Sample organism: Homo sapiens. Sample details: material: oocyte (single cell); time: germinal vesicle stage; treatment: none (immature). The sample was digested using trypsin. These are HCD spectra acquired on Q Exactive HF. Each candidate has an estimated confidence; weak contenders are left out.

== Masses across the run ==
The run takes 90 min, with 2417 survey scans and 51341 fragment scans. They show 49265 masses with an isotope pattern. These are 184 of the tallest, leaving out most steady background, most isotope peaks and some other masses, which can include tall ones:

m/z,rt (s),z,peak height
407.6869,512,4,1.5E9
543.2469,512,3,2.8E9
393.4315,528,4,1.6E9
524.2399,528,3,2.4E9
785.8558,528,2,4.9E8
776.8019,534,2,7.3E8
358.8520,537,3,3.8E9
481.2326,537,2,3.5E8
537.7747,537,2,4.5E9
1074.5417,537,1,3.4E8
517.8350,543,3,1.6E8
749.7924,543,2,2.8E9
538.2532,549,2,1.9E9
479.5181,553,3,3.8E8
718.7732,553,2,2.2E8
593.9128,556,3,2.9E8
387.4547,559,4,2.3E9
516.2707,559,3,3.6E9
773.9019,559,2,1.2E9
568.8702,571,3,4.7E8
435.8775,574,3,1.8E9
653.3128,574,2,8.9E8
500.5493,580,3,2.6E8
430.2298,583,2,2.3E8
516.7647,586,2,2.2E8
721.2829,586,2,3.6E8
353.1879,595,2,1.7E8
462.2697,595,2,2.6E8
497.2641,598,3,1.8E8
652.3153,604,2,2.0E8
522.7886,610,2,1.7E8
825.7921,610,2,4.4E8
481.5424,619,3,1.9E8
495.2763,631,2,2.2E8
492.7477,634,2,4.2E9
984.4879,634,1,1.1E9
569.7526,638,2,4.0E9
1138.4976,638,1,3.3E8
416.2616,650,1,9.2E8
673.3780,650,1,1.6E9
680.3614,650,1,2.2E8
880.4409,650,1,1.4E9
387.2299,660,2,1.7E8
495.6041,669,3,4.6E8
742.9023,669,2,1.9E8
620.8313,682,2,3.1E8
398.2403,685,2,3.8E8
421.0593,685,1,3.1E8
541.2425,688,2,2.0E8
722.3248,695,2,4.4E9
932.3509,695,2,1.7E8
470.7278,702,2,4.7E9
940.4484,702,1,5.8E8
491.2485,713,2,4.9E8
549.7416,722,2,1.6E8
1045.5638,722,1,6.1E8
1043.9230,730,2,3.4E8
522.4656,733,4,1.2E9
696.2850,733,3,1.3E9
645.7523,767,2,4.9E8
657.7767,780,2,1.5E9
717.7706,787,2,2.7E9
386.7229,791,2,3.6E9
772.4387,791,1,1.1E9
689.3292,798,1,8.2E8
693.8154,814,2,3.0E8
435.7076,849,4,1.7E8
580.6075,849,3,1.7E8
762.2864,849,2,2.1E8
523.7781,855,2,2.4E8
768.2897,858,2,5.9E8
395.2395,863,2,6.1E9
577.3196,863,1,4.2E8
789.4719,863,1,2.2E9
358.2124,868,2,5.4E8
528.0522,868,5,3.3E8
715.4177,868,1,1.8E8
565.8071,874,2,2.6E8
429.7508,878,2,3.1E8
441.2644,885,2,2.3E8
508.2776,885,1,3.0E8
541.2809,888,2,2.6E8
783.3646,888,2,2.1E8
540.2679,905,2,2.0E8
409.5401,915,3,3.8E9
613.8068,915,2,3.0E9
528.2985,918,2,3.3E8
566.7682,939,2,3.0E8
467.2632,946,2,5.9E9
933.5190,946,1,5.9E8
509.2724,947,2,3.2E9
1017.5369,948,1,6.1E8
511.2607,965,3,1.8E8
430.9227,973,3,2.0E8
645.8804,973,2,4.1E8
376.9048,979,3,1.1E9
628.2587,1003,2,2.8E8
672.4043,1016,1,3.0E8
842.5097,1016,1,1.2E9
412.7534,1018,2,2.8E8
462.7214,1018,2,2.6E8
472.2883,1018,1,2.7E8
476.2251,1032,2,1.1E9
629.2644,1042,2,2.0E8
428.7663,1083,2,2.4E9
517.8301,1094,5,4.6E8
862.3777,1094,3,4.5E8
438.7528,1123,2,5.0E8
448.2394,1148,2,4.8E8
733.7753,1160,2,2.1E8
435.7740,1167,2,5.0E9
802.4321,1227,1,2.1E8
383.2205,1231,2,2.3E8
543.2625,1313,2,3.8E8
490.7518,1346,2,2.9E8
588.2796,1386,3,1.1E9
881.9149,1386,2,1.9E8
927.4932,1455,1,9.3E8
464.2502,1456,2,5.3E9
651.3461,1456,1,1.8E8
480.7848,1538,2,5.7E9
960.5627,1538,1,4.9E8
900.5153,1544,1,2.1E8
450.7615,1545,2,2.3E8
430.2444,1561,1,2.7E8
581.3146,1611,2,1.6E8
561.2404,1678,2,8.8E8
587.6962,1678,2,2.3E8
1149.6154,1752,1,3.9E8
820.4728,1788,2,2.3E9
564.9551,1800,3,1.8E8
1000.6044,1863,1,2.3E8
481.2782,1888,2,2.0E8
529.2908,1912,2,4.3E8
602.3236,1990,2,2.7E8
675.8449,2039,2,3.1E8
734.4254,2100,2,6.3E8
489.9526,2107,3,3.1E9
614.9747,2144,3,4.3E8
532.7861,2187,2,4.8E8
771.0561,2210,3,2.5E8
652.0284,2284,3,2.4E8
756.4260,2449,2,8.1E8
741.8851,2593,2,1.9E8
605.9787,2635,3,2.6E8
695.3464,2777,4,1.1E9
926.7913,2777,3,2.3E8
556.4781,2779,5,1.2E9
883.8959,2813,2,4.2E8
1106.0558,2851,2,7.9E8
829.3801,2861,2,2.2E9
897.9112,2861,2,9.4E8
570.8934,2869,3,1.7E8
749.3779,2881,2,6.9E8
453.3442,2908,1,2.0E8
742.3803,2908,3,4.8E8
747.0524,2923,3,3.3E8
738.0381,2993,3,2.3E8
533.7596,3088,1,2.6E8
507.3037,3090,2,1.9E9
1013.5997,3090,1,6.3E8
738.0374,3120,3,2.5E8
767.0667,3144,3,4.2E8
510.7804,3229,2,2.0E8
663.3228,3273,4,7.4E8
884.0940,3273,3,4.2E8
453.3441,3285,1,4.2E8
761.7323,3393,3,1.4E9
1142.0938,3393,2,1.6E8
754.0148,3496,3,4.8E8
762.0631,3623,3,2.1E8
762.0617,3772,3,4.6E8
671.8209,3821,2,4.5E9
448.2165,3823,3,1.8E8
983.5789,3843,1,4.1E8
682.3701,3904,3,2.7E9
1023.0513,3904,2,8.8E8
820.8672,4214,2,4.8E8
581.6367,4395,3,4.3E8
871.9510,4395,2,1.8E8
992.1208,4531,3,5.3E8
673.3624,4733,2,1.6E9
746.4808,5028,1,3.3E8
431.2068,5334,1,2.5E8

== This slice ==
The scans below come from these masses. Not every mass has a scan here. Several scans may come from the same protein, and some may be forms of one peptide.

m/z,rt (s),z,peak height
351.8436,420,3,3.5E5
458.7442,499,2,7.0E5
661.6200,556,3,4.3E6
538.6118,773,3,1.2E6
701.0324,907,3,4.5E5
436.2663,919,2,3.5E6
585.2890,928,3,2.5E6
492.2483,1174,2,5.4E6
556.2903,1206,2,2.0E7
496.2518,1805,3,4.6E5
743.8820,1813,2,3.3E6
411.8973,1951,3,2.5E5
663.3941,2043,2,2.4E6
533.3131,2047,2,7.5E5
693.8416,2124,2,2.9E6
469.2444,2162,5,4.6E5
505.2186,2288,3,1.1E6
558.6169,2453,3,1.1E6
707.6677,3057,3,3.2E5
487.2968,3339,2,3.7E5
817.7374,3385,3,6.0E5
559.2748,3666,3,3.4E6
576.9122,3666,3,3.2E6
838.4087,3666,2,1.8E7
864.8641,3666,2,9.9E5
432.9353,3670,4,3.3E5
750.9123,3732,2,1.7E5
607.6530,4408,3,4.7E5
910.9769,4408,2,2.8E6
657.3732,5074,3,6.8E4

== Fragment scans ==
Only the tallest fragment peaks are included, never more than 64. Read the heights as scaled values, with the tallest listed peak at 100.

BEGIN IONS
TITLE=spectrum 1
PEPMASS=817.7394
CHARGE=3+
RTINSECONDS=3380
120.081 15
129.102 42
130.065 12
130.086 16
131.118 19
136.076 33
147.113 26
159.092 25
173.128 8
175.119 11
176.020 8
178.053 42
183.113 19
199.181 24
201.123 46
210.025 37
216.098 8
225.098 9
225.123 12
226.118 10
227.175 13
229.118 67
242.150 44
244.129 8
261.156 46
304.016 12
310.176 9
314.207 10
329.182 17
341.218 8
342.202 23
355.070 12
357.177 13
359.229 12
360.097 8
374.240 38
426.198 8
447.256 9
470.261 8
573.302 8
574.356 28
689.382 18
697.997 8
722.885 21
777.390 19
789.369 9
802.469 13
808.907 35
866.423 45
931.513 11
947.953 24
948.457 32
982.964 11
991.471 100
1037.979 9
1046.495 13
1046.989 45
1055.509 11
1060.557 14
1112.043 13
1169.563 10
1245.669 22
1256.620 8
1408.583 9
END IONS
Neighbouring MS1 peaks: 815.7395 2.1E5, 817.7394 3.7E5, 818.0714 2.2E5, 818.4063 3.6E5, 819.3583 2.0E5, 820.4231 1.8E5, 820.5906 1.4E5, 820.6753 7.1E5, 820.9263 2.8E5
Peak labels:
147.113 y1
261.156 y2
374.240 y3
574.356 y5
689.382 y6
802.469 y7
931.513 y8
1060.557 y9
1245.669 y11
722.885 y13 2+
808.907 y15 2+
866.423 y16 2+
947.953 y17 2+
991.471 y18 2+
1055.509 y19 2+
1112.043 y20 2+
1169.563 y21 2+
229.118 b2
342.202 b3
470.261 b4
129.102 y1-H2O
130.086 y1-NH3
244.129 y2-NH3
982.964 y18-NH3 2+
1046.495 y19-H2O 2+
1046.989 y19-NH3 2+
201.123 a2
314.207 a3
199.181 int. IL-CO
216.098 int. QS
227.175 int. IL
242.150 int. LQ
329.182 int. LQS
341.218 int. ILN
357.177 int. DLQ
136.076 Imm-Y
948.457 y17 2+ iso1
First choice: LDLQSYDGDAQGKEEIDSILNK
Estimated confidence: very high
Next best: none found
From: Spermine synthase (SMS, P52788)

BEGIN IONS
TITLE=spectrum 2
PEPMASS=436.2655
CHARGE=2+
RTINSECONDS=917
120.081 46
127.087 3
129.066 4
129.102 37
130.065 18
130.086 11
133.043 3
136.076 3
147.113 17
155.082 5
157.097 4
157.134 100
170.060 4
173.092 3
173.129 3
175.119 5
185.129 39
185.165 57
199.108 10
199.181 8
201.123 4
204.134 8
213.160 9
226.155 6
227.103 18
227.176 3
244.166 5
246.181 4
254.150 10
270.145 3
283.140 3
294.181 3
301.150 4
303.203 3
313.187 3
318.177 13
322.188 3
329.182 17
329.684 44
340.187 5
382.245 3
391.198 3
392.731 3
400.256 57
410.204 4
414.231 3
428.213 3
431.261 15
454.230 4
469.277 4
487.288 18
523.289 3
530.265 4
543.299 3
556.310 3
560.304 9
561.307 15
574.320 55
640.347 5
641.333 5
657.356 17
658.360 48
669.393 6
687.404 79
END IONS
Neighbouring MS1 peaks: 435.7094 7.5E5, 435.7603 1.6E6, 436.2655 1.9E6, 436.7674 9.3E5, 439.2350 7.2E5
Peak labels:
147.113 y1
246.181 y2
303.203 y3
400.256 y4
487.288 y5
574.320 y6
687.404 y7
185.129 b2
129.102 y1-H2O
130.086 y1-NH3
382.245 y4-H2O
469.277 y5-H2O
556.310 y6-H2O
669.393 y7-H2O
157.134 a2
127.087 int. PG-CO
155.082 int. PG
157.097 int. GV
173.129 int. LS-CO
199.181 int. LL-CO
201.123 int. LS
227.176 int. LL
254.150 int. PGV
First choice: ALLSSPGVK
Estimated confidence: very high
Next best: none found
From: Protein PAT1 homolog 2 (PATL2, C9JE40)

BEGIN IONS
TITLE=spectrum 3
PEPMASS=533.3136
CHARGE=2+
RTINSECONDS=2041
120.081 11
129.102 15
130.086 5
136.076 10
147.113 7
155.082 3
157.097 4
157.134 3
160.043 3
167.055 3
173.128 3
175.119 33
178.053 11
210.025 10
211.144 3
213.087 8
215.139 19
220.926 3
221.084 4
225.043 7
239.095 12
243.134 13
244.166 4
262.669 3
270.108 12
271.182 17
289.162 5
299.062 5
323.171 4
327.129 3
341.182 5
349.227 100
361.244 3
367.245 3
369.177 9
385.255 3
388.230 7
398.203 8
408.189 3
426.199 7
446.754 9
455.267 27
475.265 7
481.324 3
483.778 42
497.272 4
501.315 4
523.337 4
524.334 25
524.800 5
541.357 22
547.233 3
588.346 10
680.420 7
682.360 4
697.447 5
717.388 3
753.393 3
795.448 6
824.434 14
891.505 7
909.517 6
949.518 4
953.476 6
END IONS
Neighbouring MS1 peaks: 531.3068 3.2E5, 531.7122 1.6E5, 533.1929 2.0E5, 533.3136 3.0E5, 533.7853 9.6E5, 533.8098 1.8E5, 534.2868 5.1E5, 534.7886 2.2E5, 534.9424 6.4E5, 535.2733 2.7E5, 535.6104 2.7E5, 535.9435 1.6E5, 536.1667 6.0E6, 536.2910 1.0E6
Peak labels:
175.119 y1
541.357 y4
697.447 y6
349.227 y6 2+
455.267 y8 2+
483.778 y9 2+
157.097 b2
369.177 b4
426.199 b5
891.505 b9
524.334 y4-NH3
680.420 y6-NH3
795.448 y7-NH3
446.754 y8-NH3 2+
949.518 y9-NH3
475.265 y9-NH3 2+
408.189 b5-H2O
717.388 b8-H2O
129.102 a2
341.182 a4
398.203 a5
524.800 prec-NH3 2+
155.082 int. GP
211.144 int. PL
213.087 int. PD
270.108 int. GPD
327.129 int. GPDG
367.245 int. PLR
First choice: VGPDGVPLRR
Estimated confidence: very high
Next best: none found
From: Glutathione peroxidase 1 (GPX1, P07203)

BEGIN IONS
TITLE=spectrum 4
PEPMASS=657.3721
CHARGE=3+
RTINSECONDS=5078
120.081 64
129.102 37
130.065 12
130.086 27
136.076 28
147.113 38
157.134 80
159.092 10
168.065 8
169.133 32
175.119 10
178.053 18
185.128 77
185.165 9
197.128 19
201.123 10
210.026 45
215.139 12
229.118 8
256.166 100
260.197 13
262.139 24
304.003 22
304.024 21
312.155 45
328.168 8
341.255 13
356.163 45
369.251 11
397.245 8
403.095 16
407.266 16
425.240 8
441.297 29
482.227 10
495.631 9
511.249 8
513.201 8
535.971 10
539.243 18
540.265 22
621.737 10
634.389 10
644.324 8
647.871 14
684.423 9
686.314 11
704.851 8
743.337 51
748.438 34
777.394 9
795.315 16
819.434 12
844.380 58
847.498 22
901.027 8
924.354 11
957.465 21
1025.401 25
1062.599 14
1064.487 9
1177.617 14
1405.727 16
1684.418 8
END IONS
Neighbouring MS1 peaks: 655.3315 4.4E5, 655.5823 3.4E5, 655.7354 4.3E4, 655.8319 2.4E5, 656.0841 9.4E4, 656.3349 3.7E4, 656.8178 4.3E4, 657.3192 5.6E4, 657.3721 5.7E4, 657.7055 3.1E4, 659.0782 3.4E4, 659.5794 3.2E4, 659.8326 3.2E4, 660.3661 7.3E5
Peak labels:
147.113 y1
260.197 y2
407.266 y3
634.389 y5
748.438 y6
847.498 y7
1062.599 y9
1177.617 y10
1405.727 y12
185.128 b2
256.166 b3
369.251 b4
129.102 y1-H2O
130.086 y1-NH3
157.134 a2
341.255 a4
312.155 int. PVD
425.240 int. IPVD
540.265 int. PVDLD
120.081 Imm-F
First choice: AIAIPVDLDSQVNNLFLK
Estimated confidence: very high
Next best: none found
From: Inositol 1,4,5-trisphosphate-gated calcium channel ITPR1 (ITPR1, Q14643)

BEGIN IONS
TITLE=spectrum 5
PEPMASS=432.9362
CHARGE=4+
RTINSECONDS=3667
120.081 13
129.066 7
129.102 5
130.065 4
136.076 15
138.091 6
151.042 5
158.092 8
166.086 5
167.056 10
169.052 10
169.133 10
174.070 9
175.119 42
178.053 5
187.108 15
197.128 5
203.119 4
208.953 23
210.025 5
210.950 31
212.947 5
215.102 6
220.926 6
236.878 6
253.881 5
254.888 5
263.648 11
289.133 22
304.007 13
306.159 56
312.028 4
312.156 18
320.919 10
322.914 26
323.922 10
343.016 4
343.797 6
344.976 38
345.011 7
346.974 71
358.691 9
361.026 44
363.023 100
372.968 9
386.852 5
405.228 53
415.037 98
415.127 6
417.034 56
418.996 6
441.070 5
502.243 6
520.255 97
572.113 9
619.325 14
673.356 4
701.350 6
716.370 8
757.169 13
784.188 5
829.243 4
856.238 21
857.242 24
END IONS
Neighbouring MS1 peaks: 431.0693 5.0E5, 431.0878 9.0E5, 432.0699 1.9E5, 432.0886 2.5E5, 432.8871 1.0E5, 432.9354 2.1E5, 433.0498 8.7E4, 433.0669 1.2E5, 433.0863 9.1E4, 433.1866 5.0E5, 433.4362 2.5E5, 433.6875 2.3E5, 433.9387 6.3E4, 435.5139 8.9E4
Peak labels:
175.119 y1
306.159 y2
405.228 y3
203.119 y3 2+
520.255 y4
619.325 y5
716.370 y6
358.691 y6 2+
129.066 b2
158.092 y1-NH3
289.133 y2-NH3
502.243 y4-H2O
312.156 int. PVD
First choice: GAEEMETVIPVDVMR plus an iron(III) ion in place of three protons (+52.911 Da), site not determined
Estimated confidence: high
Next best: none found
From: Parkinson disease protein 7 (PARK7, Q99497)

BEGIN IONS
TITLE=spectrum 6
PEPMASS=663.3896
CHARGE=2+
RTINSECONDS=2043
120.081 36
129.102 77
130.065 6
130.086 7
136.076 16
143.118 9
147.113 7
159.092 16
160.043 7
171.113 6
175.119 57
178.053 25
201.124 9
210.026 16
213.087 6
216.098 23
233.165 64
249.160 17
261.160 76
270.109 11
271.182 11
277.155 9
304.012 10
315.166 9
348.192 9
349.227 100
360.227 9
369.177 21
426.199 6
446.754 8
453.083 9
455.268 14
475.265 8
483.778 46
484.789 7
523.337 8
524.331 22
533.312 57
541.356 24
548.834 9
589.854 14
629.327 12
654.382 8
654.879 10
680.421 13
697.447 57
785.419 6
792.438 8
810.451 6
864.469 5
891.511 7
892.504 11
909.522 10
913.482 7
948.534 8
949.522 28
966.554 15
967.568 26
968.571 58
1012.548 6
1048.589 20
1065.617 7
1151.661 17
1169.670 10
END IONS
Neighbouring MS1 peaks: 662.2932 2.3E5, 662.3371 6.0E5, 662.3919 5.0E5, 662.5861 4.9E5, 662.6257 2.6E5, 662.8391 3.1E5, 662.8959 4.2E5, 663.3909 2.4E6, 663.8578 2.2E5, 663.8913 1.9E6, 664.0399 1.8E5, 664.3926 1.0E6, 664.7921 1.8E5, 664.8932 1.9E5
Against scan 3, the neutral mass is about 260.15 Da heavier. Recurring here: that scan's y1, y4, y6, y6 2+, y8 2+ and y9 2+. Shifted by that mass: that scan's b4 to 629.327 (b6 here), b9 to 1151.661 (b11 here).
Peak labels:
175.119 y1
541.356 y4
697.447 y6
349.227 y6 2+
909.522 y8
455.268 y8 2+
966.554 y9
483.778 y9 2+
1065.617 y10
533.312 y10 2+
589.854 y11 2+
261.160 b2
360.227 b3
629.327 b6
785.419 b8
1151.661 b11
524.331 y4-NH3
680.421 y6-NH3
891.511 y8-H2O
892.504 y8-NH3
446.754 y8-NH3 2+
948.534 y9-H2O
949.522 y9-NH3
475.265 y9-NH3 2+
1048.589 y10-NH3
864.469 b9-H2O
233.165 a2
654.382 prec-H2O 2+
654.879 prec-NH3 2+
213.087 int. PD
270.109 int. GPD
369.177 int. VGPD
120.081 Imm-F
First choice: FLVGPDGVPLRR
Estimated confidence: very high
Next best: none found
From: Glutathione peroxidase 1 (GPX1, P07203)

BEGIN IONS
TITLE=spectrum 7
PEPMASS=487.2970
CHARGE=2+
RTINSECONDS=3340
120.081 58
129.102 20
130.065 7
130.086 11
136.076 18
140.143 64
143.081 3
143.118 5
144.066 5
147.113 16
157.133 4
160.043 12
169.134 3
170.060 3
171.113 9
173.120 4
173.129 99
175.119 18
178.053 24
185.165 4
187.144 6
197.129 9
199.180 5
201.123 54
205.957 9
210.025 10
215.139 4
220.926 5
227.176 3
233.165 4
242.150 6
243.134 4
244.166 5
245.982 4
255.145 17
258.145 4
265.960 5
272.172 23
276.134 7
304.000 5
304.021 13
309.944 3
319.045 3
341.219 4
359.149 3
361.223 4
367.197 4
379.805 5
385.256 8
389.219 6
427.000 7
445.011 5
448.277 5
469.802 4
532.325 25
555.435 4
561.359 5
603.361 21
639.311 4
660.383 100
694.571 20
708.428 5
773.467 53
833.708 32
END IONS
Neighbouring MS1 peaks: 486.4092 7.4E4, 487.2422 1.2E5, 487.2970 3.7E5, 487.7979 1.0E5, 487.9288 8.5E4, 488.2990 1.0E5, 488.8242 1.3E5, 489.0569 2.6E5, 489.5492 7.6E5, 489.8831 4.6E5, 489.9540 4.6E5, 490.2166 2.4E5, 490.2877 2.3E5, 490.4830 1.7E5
Peak labels:
175.119 y1
272.172 y2
385.256 y3
532.325 y4
603.361 y5
660.383 y6
773.467 y7
201.123 b2
255.145 y2-NH3
173.129 a2
143.118 int. LG-CO
171.113 int. LG
199.180 int. LL-CO
227.176 int. LL
242.150 int. LGA
276.134 int. GAF
389.219 int. LGAF
120.081 Imm-F
First choice: SLLGAFIPR
Estimated confidence: very high
Next best: none found
From: Testican-1 (SPOCK1, Q08629)

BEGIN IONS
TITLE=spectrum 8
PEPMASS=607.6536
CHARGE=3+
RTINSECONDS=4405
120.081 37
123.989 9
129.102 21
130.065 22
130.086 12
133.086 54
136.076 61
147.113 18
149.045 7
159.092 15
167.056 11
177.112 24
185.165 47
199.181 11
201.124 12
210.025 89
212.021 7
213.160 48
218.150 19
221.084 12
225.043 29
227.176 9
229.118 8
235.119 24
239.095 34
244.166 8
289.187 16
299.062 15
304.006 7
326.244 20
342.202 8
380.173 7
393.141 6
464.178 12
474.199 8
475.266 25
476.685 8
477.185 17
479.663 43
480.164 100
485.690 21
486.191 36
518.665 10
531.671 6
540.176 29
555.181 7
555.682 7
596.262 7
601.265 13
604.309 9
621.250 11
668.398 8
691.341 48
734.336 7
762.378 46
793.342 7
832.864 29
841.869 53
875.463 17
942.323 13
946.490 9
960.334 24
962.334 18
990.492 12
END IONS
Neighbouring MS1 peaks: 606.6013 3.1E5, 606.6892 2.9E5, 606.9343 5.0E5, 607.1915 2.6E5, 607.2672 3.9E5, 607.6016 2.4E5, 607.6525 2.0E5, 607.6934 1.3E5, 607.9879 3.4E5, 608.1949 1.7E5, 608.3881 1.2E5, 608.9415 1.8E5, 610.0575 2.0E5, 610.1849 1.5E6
Peak labels:
147.113 y1
218.150 y2
289.187 y3
475.266 y4
604.309 y5
691.341 y6
762.378 y7
875.463 y8
990.492 y9
213.160 b2
326.244 b3
668.398 b6
946.490 b8
129.102 y1-H2O
130.086 y1-NH3
201.124 y2-NH3
185.165 a2
342.202 int. ILD
393.141 int. DNY
474.199 int. ASEW
136.076 Imm-Y
159.092 Imm-W
First choice: LVILDNYDLASEWAAK
Estimated confidence: very high
Next best: none found
From: Glucosamine-6-phosphate deaminase 2 (GNPDA2, Q8TDQ7)

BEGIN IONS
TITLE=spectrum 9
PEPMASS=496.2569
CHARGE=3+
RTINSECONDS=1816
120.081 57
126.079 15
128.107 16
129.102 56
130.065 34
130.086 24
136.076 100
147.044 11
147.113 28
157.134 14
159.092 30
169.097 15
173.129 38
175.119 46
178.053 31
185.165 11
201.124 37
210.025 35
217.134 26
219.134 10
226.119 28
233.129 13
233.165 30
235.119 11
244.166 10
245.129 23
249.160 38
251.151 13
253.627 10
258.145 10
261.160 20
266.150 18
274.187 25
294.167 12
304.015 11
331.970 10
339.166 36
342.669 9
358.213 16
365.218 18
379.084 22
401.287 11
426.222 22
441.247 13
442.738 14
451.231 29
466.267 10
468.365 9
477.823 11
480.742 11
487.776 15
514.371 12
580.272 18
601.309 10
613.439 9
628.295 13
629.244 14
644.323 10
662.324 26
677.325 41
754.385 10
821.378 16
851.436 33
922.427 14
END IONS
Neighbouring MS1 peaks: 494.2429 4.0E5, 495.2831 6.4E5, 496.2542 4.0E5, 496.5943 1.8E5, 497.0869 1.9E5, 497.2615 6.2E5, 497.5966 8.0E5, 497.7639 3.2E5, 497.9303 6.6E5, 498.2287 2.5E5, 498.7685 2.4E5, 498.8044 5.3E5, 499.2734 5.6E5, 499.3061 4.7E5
Peak labels:
175.119 y1
451.231 y3
226.119 y3 2+
580.272 y4
677.325 y5
339.166 y5 2+
821.378 y7
922.427 y8
201.124 b2
466.267 b5
173.129 a2
258.145 int. VTG
266.150 int. PPA
365.218 int. PPAV
120.081 Imm-F
First choice: VTPPAVTGSPEFER
Estimated confidence: very high
Next best: none found
From: Microsomal glutathione S-transferase 2 (MGST2, Q99735)

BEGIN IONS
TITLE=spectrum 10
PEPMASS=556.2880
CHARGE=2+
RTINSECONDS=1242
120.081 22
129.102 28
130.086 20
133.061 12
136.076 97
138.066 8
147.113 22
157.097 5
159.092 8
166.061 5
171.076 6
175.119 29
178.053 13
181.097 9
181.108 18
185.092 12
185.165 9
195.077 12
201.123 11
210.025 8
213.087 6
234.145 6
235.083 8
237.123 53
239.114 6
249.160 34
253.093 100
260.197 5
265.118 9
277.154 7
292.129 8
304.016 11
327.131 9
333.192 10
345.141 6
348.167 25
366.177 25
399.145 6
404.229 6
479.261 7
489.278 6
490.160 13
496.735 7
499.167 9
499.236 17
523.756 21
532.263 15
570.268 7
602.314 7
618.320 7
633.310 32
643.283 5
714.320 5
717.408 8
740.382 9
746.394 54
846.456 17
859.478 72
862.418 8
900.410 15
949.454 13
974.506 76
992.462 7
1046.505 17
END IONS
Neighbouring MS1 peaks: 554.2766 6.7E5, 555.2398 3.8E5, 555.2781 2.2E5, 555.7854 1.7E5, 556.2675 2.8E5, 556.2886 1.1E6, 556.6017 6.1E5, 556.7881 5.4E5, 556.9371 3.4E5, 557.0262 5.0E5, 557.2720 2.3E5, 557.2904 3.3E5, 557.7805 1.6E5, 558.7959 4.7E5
Peak labels:
175.119 y1
532.263 y4
633.310 y5
746.394 y6
859.478 y7
974.506 y8
253.093 b2
366.177 b3
479.261 b4
235.083 b2-H2O
348.167 b3-H2O
159.092 Imm-W
First choice: HDILTGNWR
Estimated confidence: very high
Next best: none found
From: Poly(A)-specific ribonuclease PNLDC1 (PNLDC1, Q8NA58)

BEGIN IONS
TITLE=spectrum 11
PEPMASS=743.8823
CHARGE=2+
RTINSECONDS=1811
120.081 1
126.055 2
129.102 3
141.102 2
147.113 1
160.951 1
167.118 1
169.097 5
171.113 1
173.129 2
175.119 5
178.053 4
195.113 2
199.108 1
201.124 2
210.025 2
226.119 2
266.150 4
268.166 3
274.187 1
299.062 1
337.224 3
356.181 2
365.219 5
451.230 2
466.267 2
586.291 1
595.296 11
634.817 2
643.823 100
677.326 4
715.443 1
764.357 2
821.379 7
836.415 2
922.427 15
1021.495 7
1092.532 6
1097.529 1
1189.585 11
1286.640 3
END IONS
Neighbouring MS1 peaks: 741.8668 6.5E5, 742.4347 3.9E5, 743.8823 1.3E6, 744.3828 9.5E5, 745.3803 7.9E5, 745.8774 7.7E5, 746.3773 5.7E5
Same neutral mass as scan 9, in a different charge state and at about the same time. Shared peaks include scan 9's b2, b5, y1, y3, y5, y7 and y8.
Peak labels:
175.119 y1
451.230 y3
677.326 y5
764.357 y6
821.379 y7
922.427 y8
1021.495 y9
1092.532 y10
1189.585 y11
595.296 y11 2+
1286.640 y12
643.823 y12 2+
201.124 b2
466.267 b5
586.291 y11-H2O 2+
634.817 y12-H2O 2+
173.129 a2
141.102 int. PA-CO
167.118 int. PP-CO
169.097 int. PA
171.113 int. AV
195.113 int. PP
199.108 int. TP
266.150 int. PPA
268.166 int. PAV
365.219 int. PPAV
120.081 Imm-F
First choice: VTPPAVTGSPEFER
Estimated confidence: very high
Next best: none found
From: Microsomal glutathione S-transferase 2 (MGST2, Q99735)

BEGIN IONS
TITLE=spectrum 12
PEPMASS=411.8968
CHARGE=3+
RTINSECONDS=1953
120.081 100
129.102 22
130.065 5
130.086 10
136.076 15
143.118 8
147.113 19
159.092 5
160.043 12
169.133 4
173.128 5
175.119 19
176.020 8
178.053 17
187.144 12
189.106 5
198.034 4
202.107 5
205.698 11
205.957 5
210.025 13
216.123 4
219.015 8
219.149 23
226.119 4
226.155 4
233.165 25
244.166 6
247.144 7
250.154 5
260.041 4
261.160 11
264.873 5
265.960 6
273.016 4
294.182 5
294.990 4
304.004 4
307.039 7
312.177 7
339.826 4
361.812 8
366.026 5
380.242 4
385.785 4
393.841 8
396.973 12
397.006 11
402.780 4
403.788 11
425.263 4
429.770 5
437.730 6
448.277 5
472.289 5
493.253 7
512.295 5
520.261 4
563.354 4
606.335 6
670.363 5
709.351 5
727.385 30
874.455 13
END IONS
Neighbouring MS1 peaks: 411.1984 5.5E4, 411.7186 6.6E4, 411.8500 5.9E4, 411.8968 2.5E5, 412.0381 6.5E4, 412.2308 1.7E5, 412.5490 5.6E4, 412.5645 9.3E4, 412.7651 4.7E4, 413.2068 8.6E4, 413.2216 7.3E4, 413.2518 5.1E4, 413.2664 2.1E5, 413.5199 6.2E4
Peak labels:
175.119 y1
312.177 y2
425.263 y3
512.295 y4
670.363 y6
727.385 y7
874.455 y8
437.730 y8 2+
261.160 b2
233.165 a2
120.081 Imm-F
First choice: LFVFGGTSIHR
Estimated confidence: very high
Next best: none found
From: Kelch-like protein 25 (KLHL25, Q9H0H3)

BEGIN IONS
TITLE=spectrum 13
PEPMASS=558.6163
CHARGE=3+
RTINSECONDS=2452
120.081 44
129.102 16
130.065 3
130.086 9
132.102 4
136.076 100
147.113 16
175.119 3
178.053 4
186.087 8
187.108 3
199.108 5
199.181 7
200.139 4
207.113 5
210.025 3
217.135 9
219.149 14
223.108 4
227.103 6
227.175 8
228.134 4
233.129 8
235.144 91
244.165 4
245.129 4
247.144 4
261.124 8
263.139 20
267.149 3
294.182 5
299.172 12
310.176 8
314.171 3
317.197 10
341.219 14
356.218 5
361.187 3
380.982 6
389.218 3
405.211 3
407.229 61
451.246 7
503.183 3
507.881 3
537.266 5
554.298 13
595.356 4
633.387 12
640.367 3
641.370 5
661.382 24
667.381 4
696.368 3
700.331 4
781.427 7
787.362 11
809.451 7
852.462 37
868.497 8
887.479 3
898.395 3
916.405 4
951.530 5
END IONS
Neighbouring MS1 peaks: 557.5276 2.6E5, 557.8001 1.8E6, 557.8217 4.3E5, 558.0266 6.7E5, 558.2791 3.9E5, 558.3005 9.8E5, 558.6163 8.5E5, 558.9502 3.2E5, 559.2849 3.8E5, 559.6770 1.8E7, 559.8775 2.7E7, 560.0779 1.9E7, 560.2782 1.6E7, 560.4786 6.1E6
Peak labels:
147.113 y1
294.182 y2
537.266 y4
700.331 y5
787.362 y6
916.405 y7
451.246 b3
661.382 b5
887.479 b7
129.102 y1-H2O
130.086 y1-NH3
405.211 y3-NH3
898.395 y7-H2O
267.149 a2
633.387 a5
120.081 Imm-F
136.076 Imm-Y
First choice: FFRPLPESYDQFK
Estimated confidence: very high
Next best: none found
From: Poly(A)-specific ribonuclease PNLDC1 (PNLDC1, Q8NA58)
Probable second peptide in the scan: YVANLFPYK (2+, m/z 557.80): b2 263.139, y2 310.176, y3 407.229, y4 554.298, y5 667.381, y6 781.427, y7 852.462, y8 951.530

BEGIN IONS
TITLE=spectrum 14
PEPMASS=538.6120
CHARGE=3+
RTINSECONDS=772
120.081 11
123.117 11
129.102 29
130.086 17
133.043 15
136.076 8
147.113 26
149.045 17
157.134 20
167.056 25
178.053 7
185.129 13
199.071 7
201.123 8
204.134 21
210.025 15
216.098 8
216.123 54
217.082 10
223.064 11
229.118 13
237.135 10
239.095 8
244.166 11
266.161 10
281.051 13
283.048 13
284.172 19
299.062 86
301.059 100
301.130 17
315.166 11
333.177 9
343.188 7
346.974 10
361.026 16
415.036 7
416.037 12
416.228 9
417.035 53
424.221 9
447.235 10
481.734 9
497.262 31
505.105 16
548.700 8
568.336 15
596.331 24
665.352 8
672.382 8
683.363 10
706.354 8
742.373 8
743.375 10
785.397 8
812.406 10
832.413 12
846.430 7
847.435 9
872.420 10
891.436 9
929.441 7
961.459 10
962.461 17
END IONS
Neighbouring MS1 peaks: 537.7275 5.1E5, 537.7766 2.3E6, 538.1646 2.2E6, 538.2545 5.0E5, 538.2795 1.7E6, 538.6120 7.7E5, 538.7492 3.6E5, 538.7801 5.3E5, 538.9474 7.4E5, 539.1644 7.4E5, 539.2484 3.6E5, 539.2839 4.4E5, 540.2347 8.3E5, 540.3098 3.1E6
Peak labels:
147.113 y1
284.172 y2
447.235 y3
343.188 b2
497.262 b4
596.331 b5
683.363 b6
812.406 b7
129.102 y1-H2O
130.086 y1-NH3
266.161 y2-H2O
785.397 y6-NH3
665.352 b6-H2O
333.177 b6-H2O 2+
568.336 a5
136.076 Imm-Y
First choice: RWPGVSEQQVYHK
Estimated confidence: very high
Next best: none found
From: Poly(A)-specific ribonuclease PNLDC1 (PNLDC1, Q8NA58)

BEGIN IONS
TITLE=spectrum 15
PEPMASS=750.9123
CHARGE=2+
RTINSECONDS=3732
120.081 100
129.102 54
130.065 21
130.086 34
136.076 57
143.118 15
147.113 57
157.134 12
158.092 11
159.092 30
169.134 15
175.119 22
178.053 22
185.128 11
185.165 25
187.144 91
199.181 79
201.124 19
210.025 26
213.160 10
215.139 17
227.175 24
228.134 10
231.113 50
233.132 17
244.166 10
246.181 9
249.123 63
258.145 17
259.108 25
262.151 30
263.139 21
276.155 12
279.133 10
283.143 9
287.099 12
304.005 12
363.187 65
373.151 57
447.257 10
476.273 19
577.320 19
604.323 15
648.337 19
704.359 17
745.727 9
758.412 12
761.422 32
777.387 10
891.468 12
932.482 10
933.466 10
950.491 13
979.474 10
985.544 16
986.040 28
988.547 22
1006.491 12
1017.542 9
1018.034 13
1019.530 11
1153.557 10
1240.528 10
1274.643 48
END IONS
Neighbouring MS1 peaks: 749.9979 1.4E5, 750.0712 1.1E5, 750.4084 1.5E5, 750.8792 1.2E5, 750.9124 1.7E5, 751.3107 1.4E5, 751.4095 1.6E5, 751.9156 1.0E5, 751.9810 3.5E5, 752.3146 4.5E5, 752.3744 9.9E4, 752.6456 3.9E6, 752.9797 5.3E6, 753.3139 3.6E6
Peak labels:
147.113 y1
246.181 y2
648.337 y5
761.422 y6
988.547 y9
1274.643 y13
227.175 b2
129.102 y1-H2O
130.086 y1-NH3
199.181 a2
228.134 int. LGG
287.099 int. GGGD
First choice: ILGGGDGGILC(cam)EIVK
Estimated confidence: high
Next best: none found
From: Spermine synthase (SMS, P52788)

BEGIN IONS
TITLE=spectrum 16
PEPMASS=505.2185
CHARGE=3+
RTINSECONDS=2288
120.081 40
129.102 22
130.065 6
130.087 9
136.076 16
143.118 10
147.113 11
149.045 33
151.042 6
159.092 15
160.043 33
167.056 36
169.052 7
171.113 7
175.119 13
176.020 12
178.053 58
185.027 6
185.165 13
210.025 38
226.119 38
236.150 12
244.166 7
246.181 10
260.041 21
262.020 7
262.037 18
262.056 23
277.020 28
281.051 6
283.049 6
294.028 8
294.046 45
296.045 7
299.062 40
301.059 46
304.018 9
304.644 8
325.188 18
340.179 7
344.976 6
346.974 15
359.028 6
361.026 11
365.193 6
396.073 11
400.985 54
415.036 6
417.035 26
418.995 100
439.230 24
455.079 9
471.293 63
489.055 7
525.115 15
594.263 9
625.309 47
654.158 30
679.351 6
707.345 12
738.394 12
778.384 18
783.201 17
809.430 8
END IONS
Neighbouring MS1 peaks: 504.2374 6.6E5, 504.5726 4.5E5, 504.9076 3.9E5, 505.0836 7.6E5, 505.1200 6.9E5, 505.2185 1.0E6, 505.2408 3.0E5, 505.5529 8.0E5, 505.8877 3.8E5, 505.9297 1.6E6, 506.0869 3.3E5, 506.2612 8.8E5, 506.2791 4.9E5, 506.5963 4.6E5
Peak labels:
147.113 y1
246.181 y2
471.293 y4
236.150 y4 2+
396.073 b3
525.115 b4
654.158 b5
783.201 b6
129.102 y1-H2O
130.087 y1-NH3
120.081 Imm-F
First choice: VNEEEEFIPQVK plus an iron(III) ion in place of three protons (+52.911 Da), site not determined
Estimated confidence: high
Next best: none found
From: Cyclin-I2 (CCNI2, Q6ZMN8)

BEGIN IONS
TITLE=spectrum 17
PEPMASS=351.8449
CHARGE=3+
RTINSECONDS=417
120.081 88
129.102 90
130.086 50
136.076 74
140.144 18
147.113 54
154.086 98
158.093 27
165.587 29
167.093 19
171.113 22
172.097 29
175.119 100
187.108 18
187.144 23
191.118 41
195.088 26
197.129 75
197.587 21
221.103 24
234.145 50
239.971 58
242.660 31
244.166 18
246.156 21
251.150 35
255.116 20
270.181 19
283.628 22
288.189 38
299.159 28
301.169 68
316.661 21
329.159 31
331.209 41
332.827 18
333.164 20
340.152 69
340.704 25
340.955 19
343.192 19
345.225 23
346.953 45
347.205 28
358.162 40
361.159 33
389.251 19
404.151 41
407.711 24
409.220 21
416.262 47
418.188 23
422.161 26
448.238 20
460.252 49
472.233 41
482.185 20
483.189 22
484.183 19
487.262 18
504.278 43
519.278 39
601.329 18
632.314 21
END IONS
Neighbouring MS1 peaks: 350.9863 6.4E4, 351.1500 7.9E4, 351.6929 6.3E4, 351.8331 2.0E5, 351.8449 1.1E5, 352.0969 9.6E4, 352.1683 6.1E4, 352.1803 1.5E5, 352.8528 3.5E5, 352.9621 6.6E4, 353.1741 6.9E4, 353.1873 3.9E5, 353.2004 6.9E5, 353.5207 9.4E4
Peak labels:
147.113 y1
234.145 y2
448.238 y4
519.278 y5
422.161 b3
361.159 b6 2+
129.102 y1-H2O
130.086 y1-NH3
221.103 b2-CH4SO
358.162 b3-CH4SO
404.151 b3-H2O
First choice: HM(ox)HIADVSK
Estimated confidence: high
Next best: none found
From: Syntaxin-binding protein 2 (STXBP2, Q15833)

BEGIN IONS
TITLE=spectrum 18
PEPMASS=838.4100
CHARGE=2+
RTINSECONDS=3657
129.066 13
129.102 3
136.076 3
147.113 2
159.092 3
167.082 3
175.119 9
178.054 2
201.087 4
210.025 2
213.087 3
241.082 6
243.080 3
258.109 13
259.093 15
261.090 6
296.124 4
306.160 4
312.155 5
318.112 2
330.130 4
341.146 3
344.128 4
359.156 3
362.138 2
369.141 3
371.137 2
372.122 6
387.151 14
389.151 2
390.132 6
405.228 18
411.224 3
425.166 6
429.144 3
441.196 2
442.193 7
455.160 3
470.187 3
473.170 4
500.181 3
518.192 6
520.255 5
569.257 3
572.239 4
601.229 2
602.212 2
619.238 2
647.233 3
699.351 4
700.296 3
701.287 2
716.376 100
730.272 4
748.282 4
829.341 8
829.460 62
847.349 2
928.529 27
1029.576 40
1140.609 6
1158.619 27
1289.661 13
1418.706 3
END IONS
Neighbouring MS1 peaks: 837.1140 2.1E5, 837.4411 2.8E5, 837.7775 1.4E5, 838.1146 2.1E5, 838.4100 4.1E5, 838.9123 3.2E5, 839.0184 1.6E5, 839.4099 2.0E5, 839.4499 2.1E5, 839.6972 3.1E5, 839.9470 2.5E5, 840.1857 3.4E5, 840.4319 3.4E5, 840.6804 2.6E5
Against scan 5, the neutral mass is about 52.91 Da lighter. Shared peaks include scan 5's b2, y1, y2, y3, y4 and y6.
Peak labels:
175.119 y1
306.160 y2
405.228 y3
520.255 y4
716.376 y6
829.460 y7
928.529 y8
1029.576 y9
1158.619 y10
1289.661 y11
1418.706 y12
129.066 b2
258.109 b3
387.151 b4
518.192 b5
647.233 b6
748.282 b7
847.349 b8
699.351 y6-NH3
1140.609 y10-H2O
369.141 b4-H2O
500.181 b5-H2O
730.272 b7-H2O
829.341 b8-H2O
359.156 a4
619.238 a6
201.087 int. AE
241.082 int. EE-H2O
243.080 int. EM-H2O
259.093 int. EE
261.090 int. EM
312.155 int. PVD
330.130 int. AEE
344.128 int. MET-H2O
362.138 int. MET
372.122 int. EEM-H2O
390.132 int. EEM
411.224 int. PVDV
First choice: GAEEMETVIPVDVMR
Estimated confidence: very high
Next best: none found
From: Parkinson disease protein 7 (PARK7, Q99497)

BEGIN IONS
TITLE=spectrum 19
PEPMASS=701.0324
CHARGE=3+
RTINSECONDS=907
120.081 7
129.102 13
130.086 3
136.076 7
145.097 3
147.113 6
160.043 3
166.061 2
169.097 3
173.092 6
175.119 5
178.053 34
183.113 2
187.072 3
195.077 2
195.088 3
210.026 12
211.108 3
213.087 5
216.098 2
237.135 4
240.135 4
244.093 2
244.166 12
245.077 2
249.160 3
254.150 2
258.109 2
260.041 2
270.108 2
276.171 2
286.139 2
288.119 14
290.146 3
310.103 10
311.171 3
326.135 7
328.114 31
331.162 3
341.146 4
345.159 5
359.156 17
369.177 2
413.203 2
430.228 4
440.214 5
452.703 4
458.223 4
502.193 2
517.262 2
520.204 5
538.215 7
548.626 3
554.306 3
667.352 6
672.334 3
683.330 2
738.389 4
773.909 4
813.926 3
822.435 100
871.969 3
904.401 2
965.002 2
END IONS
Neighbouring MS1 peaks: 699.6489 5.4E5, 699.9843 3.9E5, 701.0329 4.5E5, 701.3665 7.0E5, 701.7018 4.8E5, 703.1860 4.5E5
Peak labels:
175.119 y1
554.306 y10 2+
667.352 y12 2+
738.389 y14 2+
773.909 y15 2+
822.435 y16 2+
871.969 y17 2+
965.002 y19 2+
173.092 b2
288.119 b3
359.156 b4
458.223 b5
813.926 y16-NH3 2+
270.108 b3-H2O
341.146 b4-H2O
440.214 b5-H2O
145.097 a2
331.162 a4
430.228 a5
169.097 int. PA
187.072 int. AD
216.098 int. QS
240.135 int. PAA
258.109 int. EQ
286.139 int. DAV
311.171 int. PAAA
369.177 int. AAPE
First choice: TADAVPAAAPEQAPRPAPQSR
Estimated confidence: high
Next best: none found
From: Cyclin-I2 (CCNI2, Q6ZMN8)

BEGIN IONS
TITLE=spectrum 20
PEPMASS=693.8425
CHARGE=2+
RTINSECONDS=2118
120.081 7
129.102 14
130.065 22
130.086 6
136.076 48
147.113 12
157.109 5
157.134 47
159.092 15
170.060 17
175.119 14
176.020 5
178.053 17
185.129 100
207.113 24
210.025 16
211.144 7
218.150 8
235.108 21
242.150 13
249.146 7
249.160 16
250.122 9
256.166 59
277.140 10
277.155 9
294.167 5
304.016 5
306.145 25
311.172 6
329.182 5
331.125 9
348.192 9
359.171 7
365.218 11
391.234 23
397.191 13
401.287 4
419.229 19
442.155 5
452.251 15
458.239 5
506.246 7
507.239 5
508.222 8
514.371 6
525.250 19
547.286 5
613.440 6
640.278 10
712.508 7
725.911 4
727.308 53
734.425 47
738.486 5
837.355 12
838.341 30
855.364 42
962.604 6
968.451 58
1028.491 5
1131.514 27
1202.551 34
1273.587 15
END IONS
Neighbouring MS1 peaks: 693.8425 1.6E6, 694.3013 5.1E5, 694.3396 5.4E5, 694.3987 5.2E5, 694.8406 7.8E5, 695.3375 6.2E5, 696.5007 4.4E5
Peak labels:
147.113 y1
250.122 y2
397.191 y3
525.250 y4
640.278 y5
727.308 y6
855.364 y7
968.451 y8
1131.514 y9
1202.551 y10
1273.587 y11
185.129 b2
256.166 b3
419.229 b4
129.102 y1-H2O
130.086 y1-NH3
507.239 y4-H2O
508.222 y4-NH3
837.355 y7-H2O
838.341 y7-NH3
157.134 a2
391.234 a4
207.113 int. AY-CO
235.108 int. AY
242.150 int. LQ
249.160 int. YL-CO
277.155 int. YL
306.145 int. AAY
311.172 int. LQS-H2O
329.182 int. LQS
331.125 int. QSD
348.192 int. AYL
120.081 Imm-F
136.076 Imm-Y
First choice: IAAYLQSDQFCK
Estimated confidence: very high
Next best: none found
From: Glutathione S-transferase Mu 3 (GSTM3, P21266)

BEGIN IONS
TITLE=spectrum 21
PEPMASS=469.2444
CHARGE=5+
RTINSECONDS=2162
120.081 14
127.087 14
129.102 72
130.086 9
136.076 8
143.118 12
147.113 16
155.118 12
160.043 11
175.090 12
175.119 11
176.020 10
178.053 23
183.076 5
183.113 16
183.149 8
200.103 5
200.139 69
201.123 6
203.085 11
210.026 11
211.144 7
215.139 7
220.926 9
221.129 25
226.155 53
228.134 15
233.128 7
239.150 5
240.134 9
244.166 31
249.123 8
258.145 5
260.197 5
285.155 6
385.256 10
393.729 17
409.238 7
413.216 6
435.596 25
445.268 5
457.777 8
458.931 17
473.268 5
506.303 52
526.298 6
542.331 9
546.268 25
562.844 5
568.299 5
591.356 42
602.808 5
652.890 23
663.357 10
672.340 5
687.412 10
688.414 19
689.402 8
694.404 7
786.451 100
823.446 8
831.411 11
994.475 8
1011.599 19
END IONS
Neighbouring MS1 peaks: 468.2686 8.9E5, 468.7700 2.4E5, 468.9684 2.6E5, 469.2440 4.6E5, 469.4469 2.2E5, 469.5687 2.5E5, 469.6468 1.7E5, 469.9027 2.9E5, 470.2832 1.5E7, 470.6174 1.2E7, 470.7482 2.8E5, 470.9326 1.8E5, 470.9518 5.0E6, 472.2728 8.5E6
Peak labels:
147.113 y1
413.216 y3
526.298 y4
663.357 y5
445.268 y7 2+
568.299 y9 2+
672.340 y17 3+
200.103 b2
473.268 b9 2+
129.102 y1-H2O
130.086 y1-NH3
258.145 y2-H2O
183.076 b2-NH3
First choice: AQKPLVGHNMMMDLLHLHEK
Estimated confidence: high
Next best: none found
From: Poly(A)-specific ribonuclease PNLDC1 (PNLDC1, Q8NA58)

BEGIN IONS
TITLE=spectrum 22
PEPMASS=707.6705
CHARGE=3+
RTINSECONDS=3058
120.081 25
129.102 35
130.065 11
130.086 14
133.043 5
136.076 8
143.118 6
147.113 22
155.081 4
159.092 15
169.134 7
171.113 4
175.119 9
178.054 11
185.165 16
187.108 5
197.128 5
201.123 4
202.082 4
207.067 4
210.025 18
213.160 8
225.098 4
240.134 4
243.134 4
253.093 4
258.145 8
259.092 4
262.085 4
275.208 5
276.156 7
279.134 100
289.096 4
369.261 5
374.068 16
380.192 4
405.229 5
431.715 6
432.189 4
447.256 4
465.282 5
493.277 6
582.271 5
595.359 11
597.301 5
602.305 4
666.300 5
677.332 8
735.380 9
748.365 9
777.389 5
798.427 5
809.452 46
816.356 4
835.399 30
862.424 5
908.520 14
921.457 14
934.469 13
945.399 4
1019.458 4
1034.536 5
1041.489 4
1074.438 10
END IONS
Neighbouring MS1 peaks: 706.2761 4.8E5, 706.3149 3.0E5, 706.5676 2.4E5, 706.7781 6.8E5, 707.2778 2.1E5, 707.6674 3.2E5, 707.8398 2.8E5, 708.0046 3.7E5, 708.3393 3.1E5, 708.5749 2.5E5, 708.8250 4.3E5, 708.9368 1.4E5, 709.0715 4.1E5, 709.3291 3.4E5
Peak labels:
147.113 y1
276.156 y2
677.332 y5
748.365 y6
835.399 y7
934.469 y8
262.085 b2
816.356 b8
945.399 b9
1074.438 b10
129.102 y1-H2O
130.086 y1-NH3
258.145 y2-H2O
921.457 y17-H2O 2+
582.271 b6-H2O
133.043 Imm-C(cam)
First choice: TC(cam)GPLASEEELVSAC(cam)QLEK
Estimated confidence: very high
Next best: none found
From: Protein PAT1 homolog 2 (PATL2, C9JE40)

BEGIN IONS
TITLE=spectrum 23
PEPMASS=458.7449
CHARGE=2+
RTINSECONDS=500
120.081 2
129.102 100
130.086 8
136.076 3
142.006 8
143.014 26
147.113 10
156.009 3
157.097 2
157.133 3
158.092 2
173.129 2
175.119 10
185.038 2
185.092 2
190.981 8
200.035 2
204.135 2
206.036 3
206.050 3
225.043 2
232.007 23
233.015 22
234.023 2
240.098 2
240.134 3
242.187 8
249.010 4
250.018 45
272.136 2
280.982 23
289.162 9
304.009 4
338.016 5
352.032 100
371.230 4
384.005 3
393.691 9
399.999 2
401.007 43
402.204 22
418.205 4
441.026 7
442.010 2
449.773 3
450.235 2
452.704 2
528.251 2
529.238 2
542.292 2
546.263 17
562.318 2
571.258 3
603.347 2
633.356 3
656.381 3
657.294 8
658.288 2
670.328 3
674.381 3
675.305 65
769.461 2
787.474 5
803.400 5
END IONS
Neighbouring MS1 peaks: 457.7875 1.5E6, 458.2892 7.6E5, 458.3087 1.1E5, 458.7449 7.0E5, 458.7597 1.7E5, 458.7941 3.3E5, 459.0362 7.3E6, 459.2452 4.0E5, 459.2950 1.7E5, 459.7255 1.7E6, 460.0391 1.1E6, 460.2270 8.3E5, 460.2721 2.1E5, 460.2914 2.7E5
Peak labels:
175.119 y1
289.162 y2
418.205 y3
546.263 y4
675.305 y5
803.400 y6
402.204 y6 2+
242.187 b2
371.230 b3
158.092 y1-NH3
272.136 y2-NH3
528.251 y4-H2O
529.238 y4-NH3
657.294 y5-H2O
393.691 y6-NH3 2+
450.235 prec-NH3 2+
First choice: LKEQENR
Estimated confidence: very high
Next best: none found
From: Parkinson disease protein 7 (PARK7, Q99497)

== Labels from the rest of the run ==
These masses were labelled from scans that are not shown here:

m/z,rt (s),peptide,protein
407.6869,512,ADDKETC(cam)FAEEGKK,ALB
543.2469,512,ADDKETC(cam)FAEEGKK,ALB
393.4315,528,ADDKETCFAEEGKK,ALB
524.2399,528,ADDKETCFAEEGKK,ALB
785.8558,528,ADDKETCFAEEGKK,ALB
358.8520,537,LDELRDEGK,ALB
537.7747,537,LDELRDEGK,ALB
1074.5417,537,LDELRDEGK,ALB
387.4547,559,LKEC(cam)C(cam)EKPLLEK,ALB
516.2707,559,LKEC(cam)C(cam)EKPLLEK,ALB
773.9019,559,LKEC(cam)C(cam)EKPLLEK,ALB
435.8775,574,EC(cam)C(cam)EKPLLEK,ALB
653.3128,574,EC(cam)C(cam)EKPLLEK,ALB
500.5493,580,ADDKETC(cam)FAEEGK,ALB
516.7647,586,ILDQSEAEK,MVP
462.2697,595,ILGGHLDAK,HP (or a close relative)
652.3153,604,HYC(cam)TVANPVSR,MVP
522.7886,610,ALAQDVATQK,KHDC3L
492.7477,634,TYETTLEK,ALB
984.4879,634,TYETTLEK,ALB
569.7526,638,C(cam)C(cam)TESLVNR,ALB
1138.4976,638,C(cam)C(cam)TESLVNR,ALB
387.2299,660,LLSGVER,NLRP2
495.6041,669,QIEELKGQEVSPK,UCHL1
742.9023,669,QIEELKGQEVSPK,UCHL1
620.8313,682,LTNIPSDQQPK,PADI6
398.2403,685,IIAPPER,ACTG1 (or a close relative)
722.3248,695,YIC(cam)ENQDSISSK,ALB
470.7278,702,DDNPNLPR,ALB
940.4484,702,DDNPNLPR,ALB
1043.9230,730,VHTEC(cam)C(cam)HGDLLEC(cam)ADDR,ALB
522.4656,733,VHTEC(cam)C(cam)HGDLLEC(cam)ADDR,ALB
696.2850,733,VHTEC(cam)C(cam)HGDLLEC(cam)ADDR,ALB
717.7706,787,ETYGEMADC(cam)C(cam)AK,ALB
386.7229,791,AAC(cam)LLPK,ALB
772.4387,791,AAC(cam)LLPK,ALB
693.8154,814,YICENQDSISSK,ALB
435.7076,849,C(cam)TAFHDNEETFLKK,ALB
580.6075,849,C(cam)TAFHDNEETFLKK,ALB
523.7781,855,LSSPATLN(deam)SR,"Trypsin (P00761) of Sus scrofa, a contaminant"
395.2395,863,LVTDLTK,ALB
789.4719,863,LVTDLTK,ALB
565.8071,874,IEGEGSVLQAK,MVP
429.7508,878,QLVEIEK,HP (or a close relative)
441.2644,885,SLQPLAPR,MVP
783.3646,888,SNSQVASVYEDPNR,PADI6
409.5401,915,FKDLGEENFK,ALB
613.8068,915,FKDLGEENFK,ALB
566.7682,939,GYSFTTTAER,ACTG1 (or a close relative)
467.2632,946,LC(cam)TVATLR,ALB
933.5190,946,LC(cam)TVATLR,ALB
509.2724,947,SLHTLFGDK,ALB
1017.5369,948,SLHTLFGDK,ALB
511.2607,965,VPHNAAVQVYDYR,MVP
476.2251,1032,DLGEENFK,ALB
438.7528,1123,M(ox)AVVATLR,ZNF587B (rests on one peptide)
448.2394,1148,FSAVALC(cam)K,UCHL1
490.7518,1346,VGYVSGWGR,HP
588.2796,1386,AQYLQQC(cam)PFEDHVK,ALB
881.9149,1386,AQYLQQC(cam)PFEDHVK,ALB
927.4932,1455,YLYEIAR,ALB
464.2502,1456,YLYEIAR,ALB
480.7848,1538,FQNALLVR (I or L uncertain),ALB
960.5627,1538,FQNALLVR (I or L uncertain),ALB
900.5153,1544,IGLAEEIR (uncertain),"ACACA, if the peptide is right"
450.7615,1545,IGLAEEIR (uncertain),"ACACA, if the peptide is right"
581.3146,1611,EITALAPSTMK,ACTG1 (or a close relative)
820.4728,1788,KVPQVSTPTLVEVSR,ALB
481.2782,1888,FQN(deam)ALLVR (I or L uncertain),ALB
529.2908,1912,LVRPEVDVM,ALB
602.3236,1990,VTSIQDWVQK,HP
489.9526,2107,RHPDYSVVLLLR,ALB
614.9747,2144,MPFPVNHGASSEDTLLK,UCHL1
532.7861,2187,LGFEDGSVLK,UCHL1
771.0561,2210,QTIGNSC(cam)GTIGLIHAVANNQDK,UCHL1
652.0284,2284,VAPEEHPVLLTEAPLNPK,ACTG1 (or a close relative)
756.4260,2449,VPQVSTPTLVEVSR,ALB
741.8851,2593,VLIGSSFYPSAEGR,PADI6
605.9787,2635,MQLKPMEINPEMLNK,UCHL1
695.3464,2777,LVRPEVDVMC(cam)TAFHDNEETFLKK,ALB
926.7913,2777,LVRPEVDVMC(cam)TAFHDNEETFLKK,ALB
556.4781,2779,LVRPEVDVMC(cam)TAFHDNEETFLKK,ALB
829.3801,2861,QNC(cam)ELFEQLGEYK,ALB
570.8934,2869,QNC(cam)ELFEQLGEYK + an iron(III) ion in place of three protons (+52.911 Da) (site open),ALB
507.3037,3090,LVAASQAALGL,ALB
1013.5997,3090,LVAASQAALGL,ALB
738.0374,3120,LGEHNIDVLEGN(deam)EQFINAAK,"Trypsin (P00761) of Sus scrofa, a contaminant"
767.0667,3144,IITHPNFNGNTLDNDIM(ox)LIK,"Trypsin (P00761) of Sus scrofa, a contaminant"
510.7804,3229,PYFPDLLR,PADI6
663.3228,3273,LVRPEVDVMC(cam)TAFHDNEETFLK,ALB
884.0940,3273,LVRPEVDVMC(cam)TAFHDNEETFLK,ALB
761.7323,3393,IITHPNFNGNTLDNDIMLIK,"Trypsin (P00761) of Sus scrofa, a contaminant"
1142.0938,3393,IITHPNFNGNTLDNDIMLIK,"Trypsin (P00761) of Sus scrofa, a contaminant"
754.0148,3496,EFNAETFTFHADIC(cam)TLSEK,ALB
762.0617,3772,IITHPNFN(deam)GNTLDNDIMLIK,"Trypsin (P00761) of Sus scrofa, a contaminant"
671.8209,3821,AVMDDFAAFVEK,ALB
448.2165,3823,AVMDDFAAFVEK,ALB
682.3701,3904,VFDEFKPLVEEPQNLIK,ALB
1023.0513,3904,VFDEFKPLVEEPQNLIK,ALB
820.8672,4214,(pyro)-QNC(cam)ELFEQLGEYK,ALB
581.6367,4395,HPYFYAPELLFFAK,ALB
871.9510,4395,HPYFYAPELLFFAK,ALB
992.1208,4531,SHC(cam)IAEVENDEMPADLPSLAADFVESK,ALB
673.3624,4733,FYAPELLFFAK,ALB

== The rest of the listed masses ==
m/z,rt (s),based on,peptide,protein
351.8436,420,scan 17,HM(ox)HIADVSK,STXBP2
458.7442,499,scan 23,LKEQENR,PARK7
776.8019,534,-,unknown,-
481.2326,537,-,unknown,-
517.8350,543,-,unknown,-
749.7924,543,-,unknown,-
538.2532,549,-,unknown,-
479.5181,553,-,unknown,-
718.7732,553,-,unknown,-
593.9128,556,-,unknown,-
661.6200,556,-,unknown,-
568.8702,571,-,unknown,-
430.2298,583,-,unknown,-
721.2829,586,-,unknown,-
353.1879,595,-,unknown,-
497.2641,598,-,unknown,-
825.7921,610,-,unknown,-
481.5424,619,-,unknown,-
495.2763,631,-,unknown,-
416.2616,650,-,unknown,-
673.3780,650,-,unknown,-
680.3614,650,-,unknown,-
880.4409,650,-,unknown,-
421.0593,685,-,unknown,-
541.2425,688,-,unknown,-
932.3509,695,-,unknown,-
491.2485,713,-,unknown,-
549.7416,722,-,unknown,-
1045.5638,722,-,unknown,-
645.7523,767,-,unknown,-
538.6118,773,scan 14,RWPGVSEQQVYHK,PNLDC1
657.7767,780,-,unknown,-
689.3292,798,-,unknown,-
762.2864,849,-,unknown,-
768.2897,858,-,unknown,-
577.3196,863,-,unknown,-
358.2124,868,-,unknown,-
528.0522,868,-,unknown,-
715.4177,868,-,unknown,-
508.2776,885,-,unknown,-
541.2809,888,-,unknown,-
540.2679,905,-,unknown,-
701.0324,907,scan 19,TADAVPAAAPEQAPRPAPQSR,CCNI2
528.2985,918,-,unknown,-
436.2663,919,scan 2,ALLSSPGVK,PATL2
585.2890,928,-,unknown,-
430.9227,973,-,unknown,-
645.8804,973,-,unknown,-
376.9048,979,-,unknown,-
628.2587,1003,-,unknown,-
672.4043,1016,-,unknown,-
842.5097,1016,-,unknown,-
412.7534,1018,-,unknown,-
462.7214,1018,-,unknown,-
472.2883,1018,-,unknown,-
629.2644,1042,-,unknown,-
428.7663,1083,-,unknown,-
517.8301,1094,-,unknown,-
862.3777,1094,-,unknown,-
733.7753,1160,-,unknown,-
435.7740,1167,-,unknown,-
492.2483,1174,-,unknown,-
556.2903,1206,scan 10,HDILTGNWR,PNLDC1
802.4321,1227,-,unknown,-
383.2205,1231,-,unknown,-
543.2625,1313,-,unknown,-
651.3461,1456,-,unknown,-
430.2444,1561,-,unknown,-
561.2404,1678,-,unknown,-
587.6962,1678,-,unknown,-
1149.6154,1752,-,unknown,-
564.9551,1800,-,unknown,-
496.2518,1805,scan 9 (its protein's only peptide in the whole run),VTPPAVTGSPEFER,MGST2 (rests on one peptide)
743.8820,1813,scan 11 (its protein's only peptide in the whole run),VTPPAVTGSPEFER,MGST2 (rests on one peptide)
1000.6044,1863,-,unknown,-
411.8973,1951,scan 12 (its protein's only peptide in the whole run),LFVFGGTSIHR,KLHL25 (rests on one peptide)
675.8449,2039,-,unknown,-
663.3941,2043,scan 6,FLVGPDGVPLRR,GPX1
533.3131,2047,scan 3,VGPDGVPLRR,GPX1
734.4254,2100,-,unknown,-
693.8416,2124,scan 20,IAAYLQSDQFCK,GSTM3
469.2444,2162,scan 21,AQKPLVGHNMMMDLLHLHEK,PNLDC1
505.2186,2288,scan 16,"VNEEEEFIPQVK and an iron(III) ion in place of three protons (+52.911 Da), position not fixed by the fragments",CCNI2
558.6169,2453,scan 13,FFRPLPESYDQFK,PNLDC1
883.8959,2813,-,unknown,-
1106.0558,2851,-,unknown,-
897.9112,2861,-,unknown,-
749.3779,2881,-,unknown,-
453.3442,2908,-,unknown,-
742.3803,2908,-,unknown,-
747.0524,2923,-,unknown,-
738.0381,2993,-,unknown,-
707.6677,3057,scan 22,TC(cam)GPLASEEELVSAC(cam)QLEK,PATL2
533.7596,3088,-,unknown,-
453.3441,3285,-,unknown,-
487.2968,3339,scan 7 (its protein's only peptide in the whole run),SLLGAFIPR,SPOCK1 (rests on one peptide)
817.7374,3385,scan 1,LDLQSYDGDAQGKEEIDSILNK,SMS
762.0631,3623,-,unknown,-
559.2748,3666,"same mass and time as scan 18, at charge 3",GAEEMETVIPVDVMR,PARK7
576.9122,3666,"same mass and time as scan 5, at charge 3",GAEEMETVIPVDVMR with an iron(III) ion in place of three protons (+52.911 Da); the site is not settled,PARK7
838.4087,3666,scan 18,GAEEMETVIPVDVMR,PARK7
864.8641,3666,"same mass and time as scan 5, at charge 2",GAEEMETVIPVDVMR + an iron(III) ion in place of three protons (+52.911 Da) (site open),PARK7
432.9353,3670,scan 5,"GAEEMETVIPVDVMR, carrying an iron(III) ion in place of three protons (+52.911 Da) at an undetermined site",PARK7
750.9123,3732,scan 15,ILGGGDGGILC(cam)EIVK,SMS
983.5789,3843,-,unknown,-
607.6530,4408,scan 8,LVILDNYDLASEWAAK,GNPDA2
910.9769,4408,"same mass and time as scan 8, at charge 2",LVILDNYDLASEWAAK,GNPDA2
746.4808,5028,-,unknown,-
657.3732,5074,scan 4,AIAIPVDLDSQVNNLFLK,ITPR1
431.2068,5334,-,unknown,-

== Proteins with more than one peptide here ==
- Scans 1 and 15: 2 peptides of Spermine synthase (SMS, P52788). These scans cover residues 71-92 and 196-210 of its 366 residues.
- Scans 2 and 22: 2 peptides of Protein PAT1 homolog 2 (PATL2, C9JE40). These scans cover residues 10-28 and 76-84 of its 543 residues.
- Scans 3 and 6: 2 peptides of Glutathione peroxidase 1 (GPX1, P07203). These scans cover residues 167-178 of its 203 residues.
- Scans 5, 18 and 23: 2 peptides of Parkinson disease protein 7 (PARK7, Q99497). These scans cover residues 13-27 and 92-98 of its 189 residues.
- Scans 10, 13, 14 and 21: 4 peptides of Poly(A)-specific ribonuclease PNLDC1 (PNLDC1, Q8NA58). These scans cover residues 132-140, 248-280 and 429-441 of its 520 residues.
- Scans 16 and 19: 2 peptides of Cyclin-I2 (CCNI2, Q6ZMN8). These scans cover residues 88-108 and 206-217 of its 369 residues.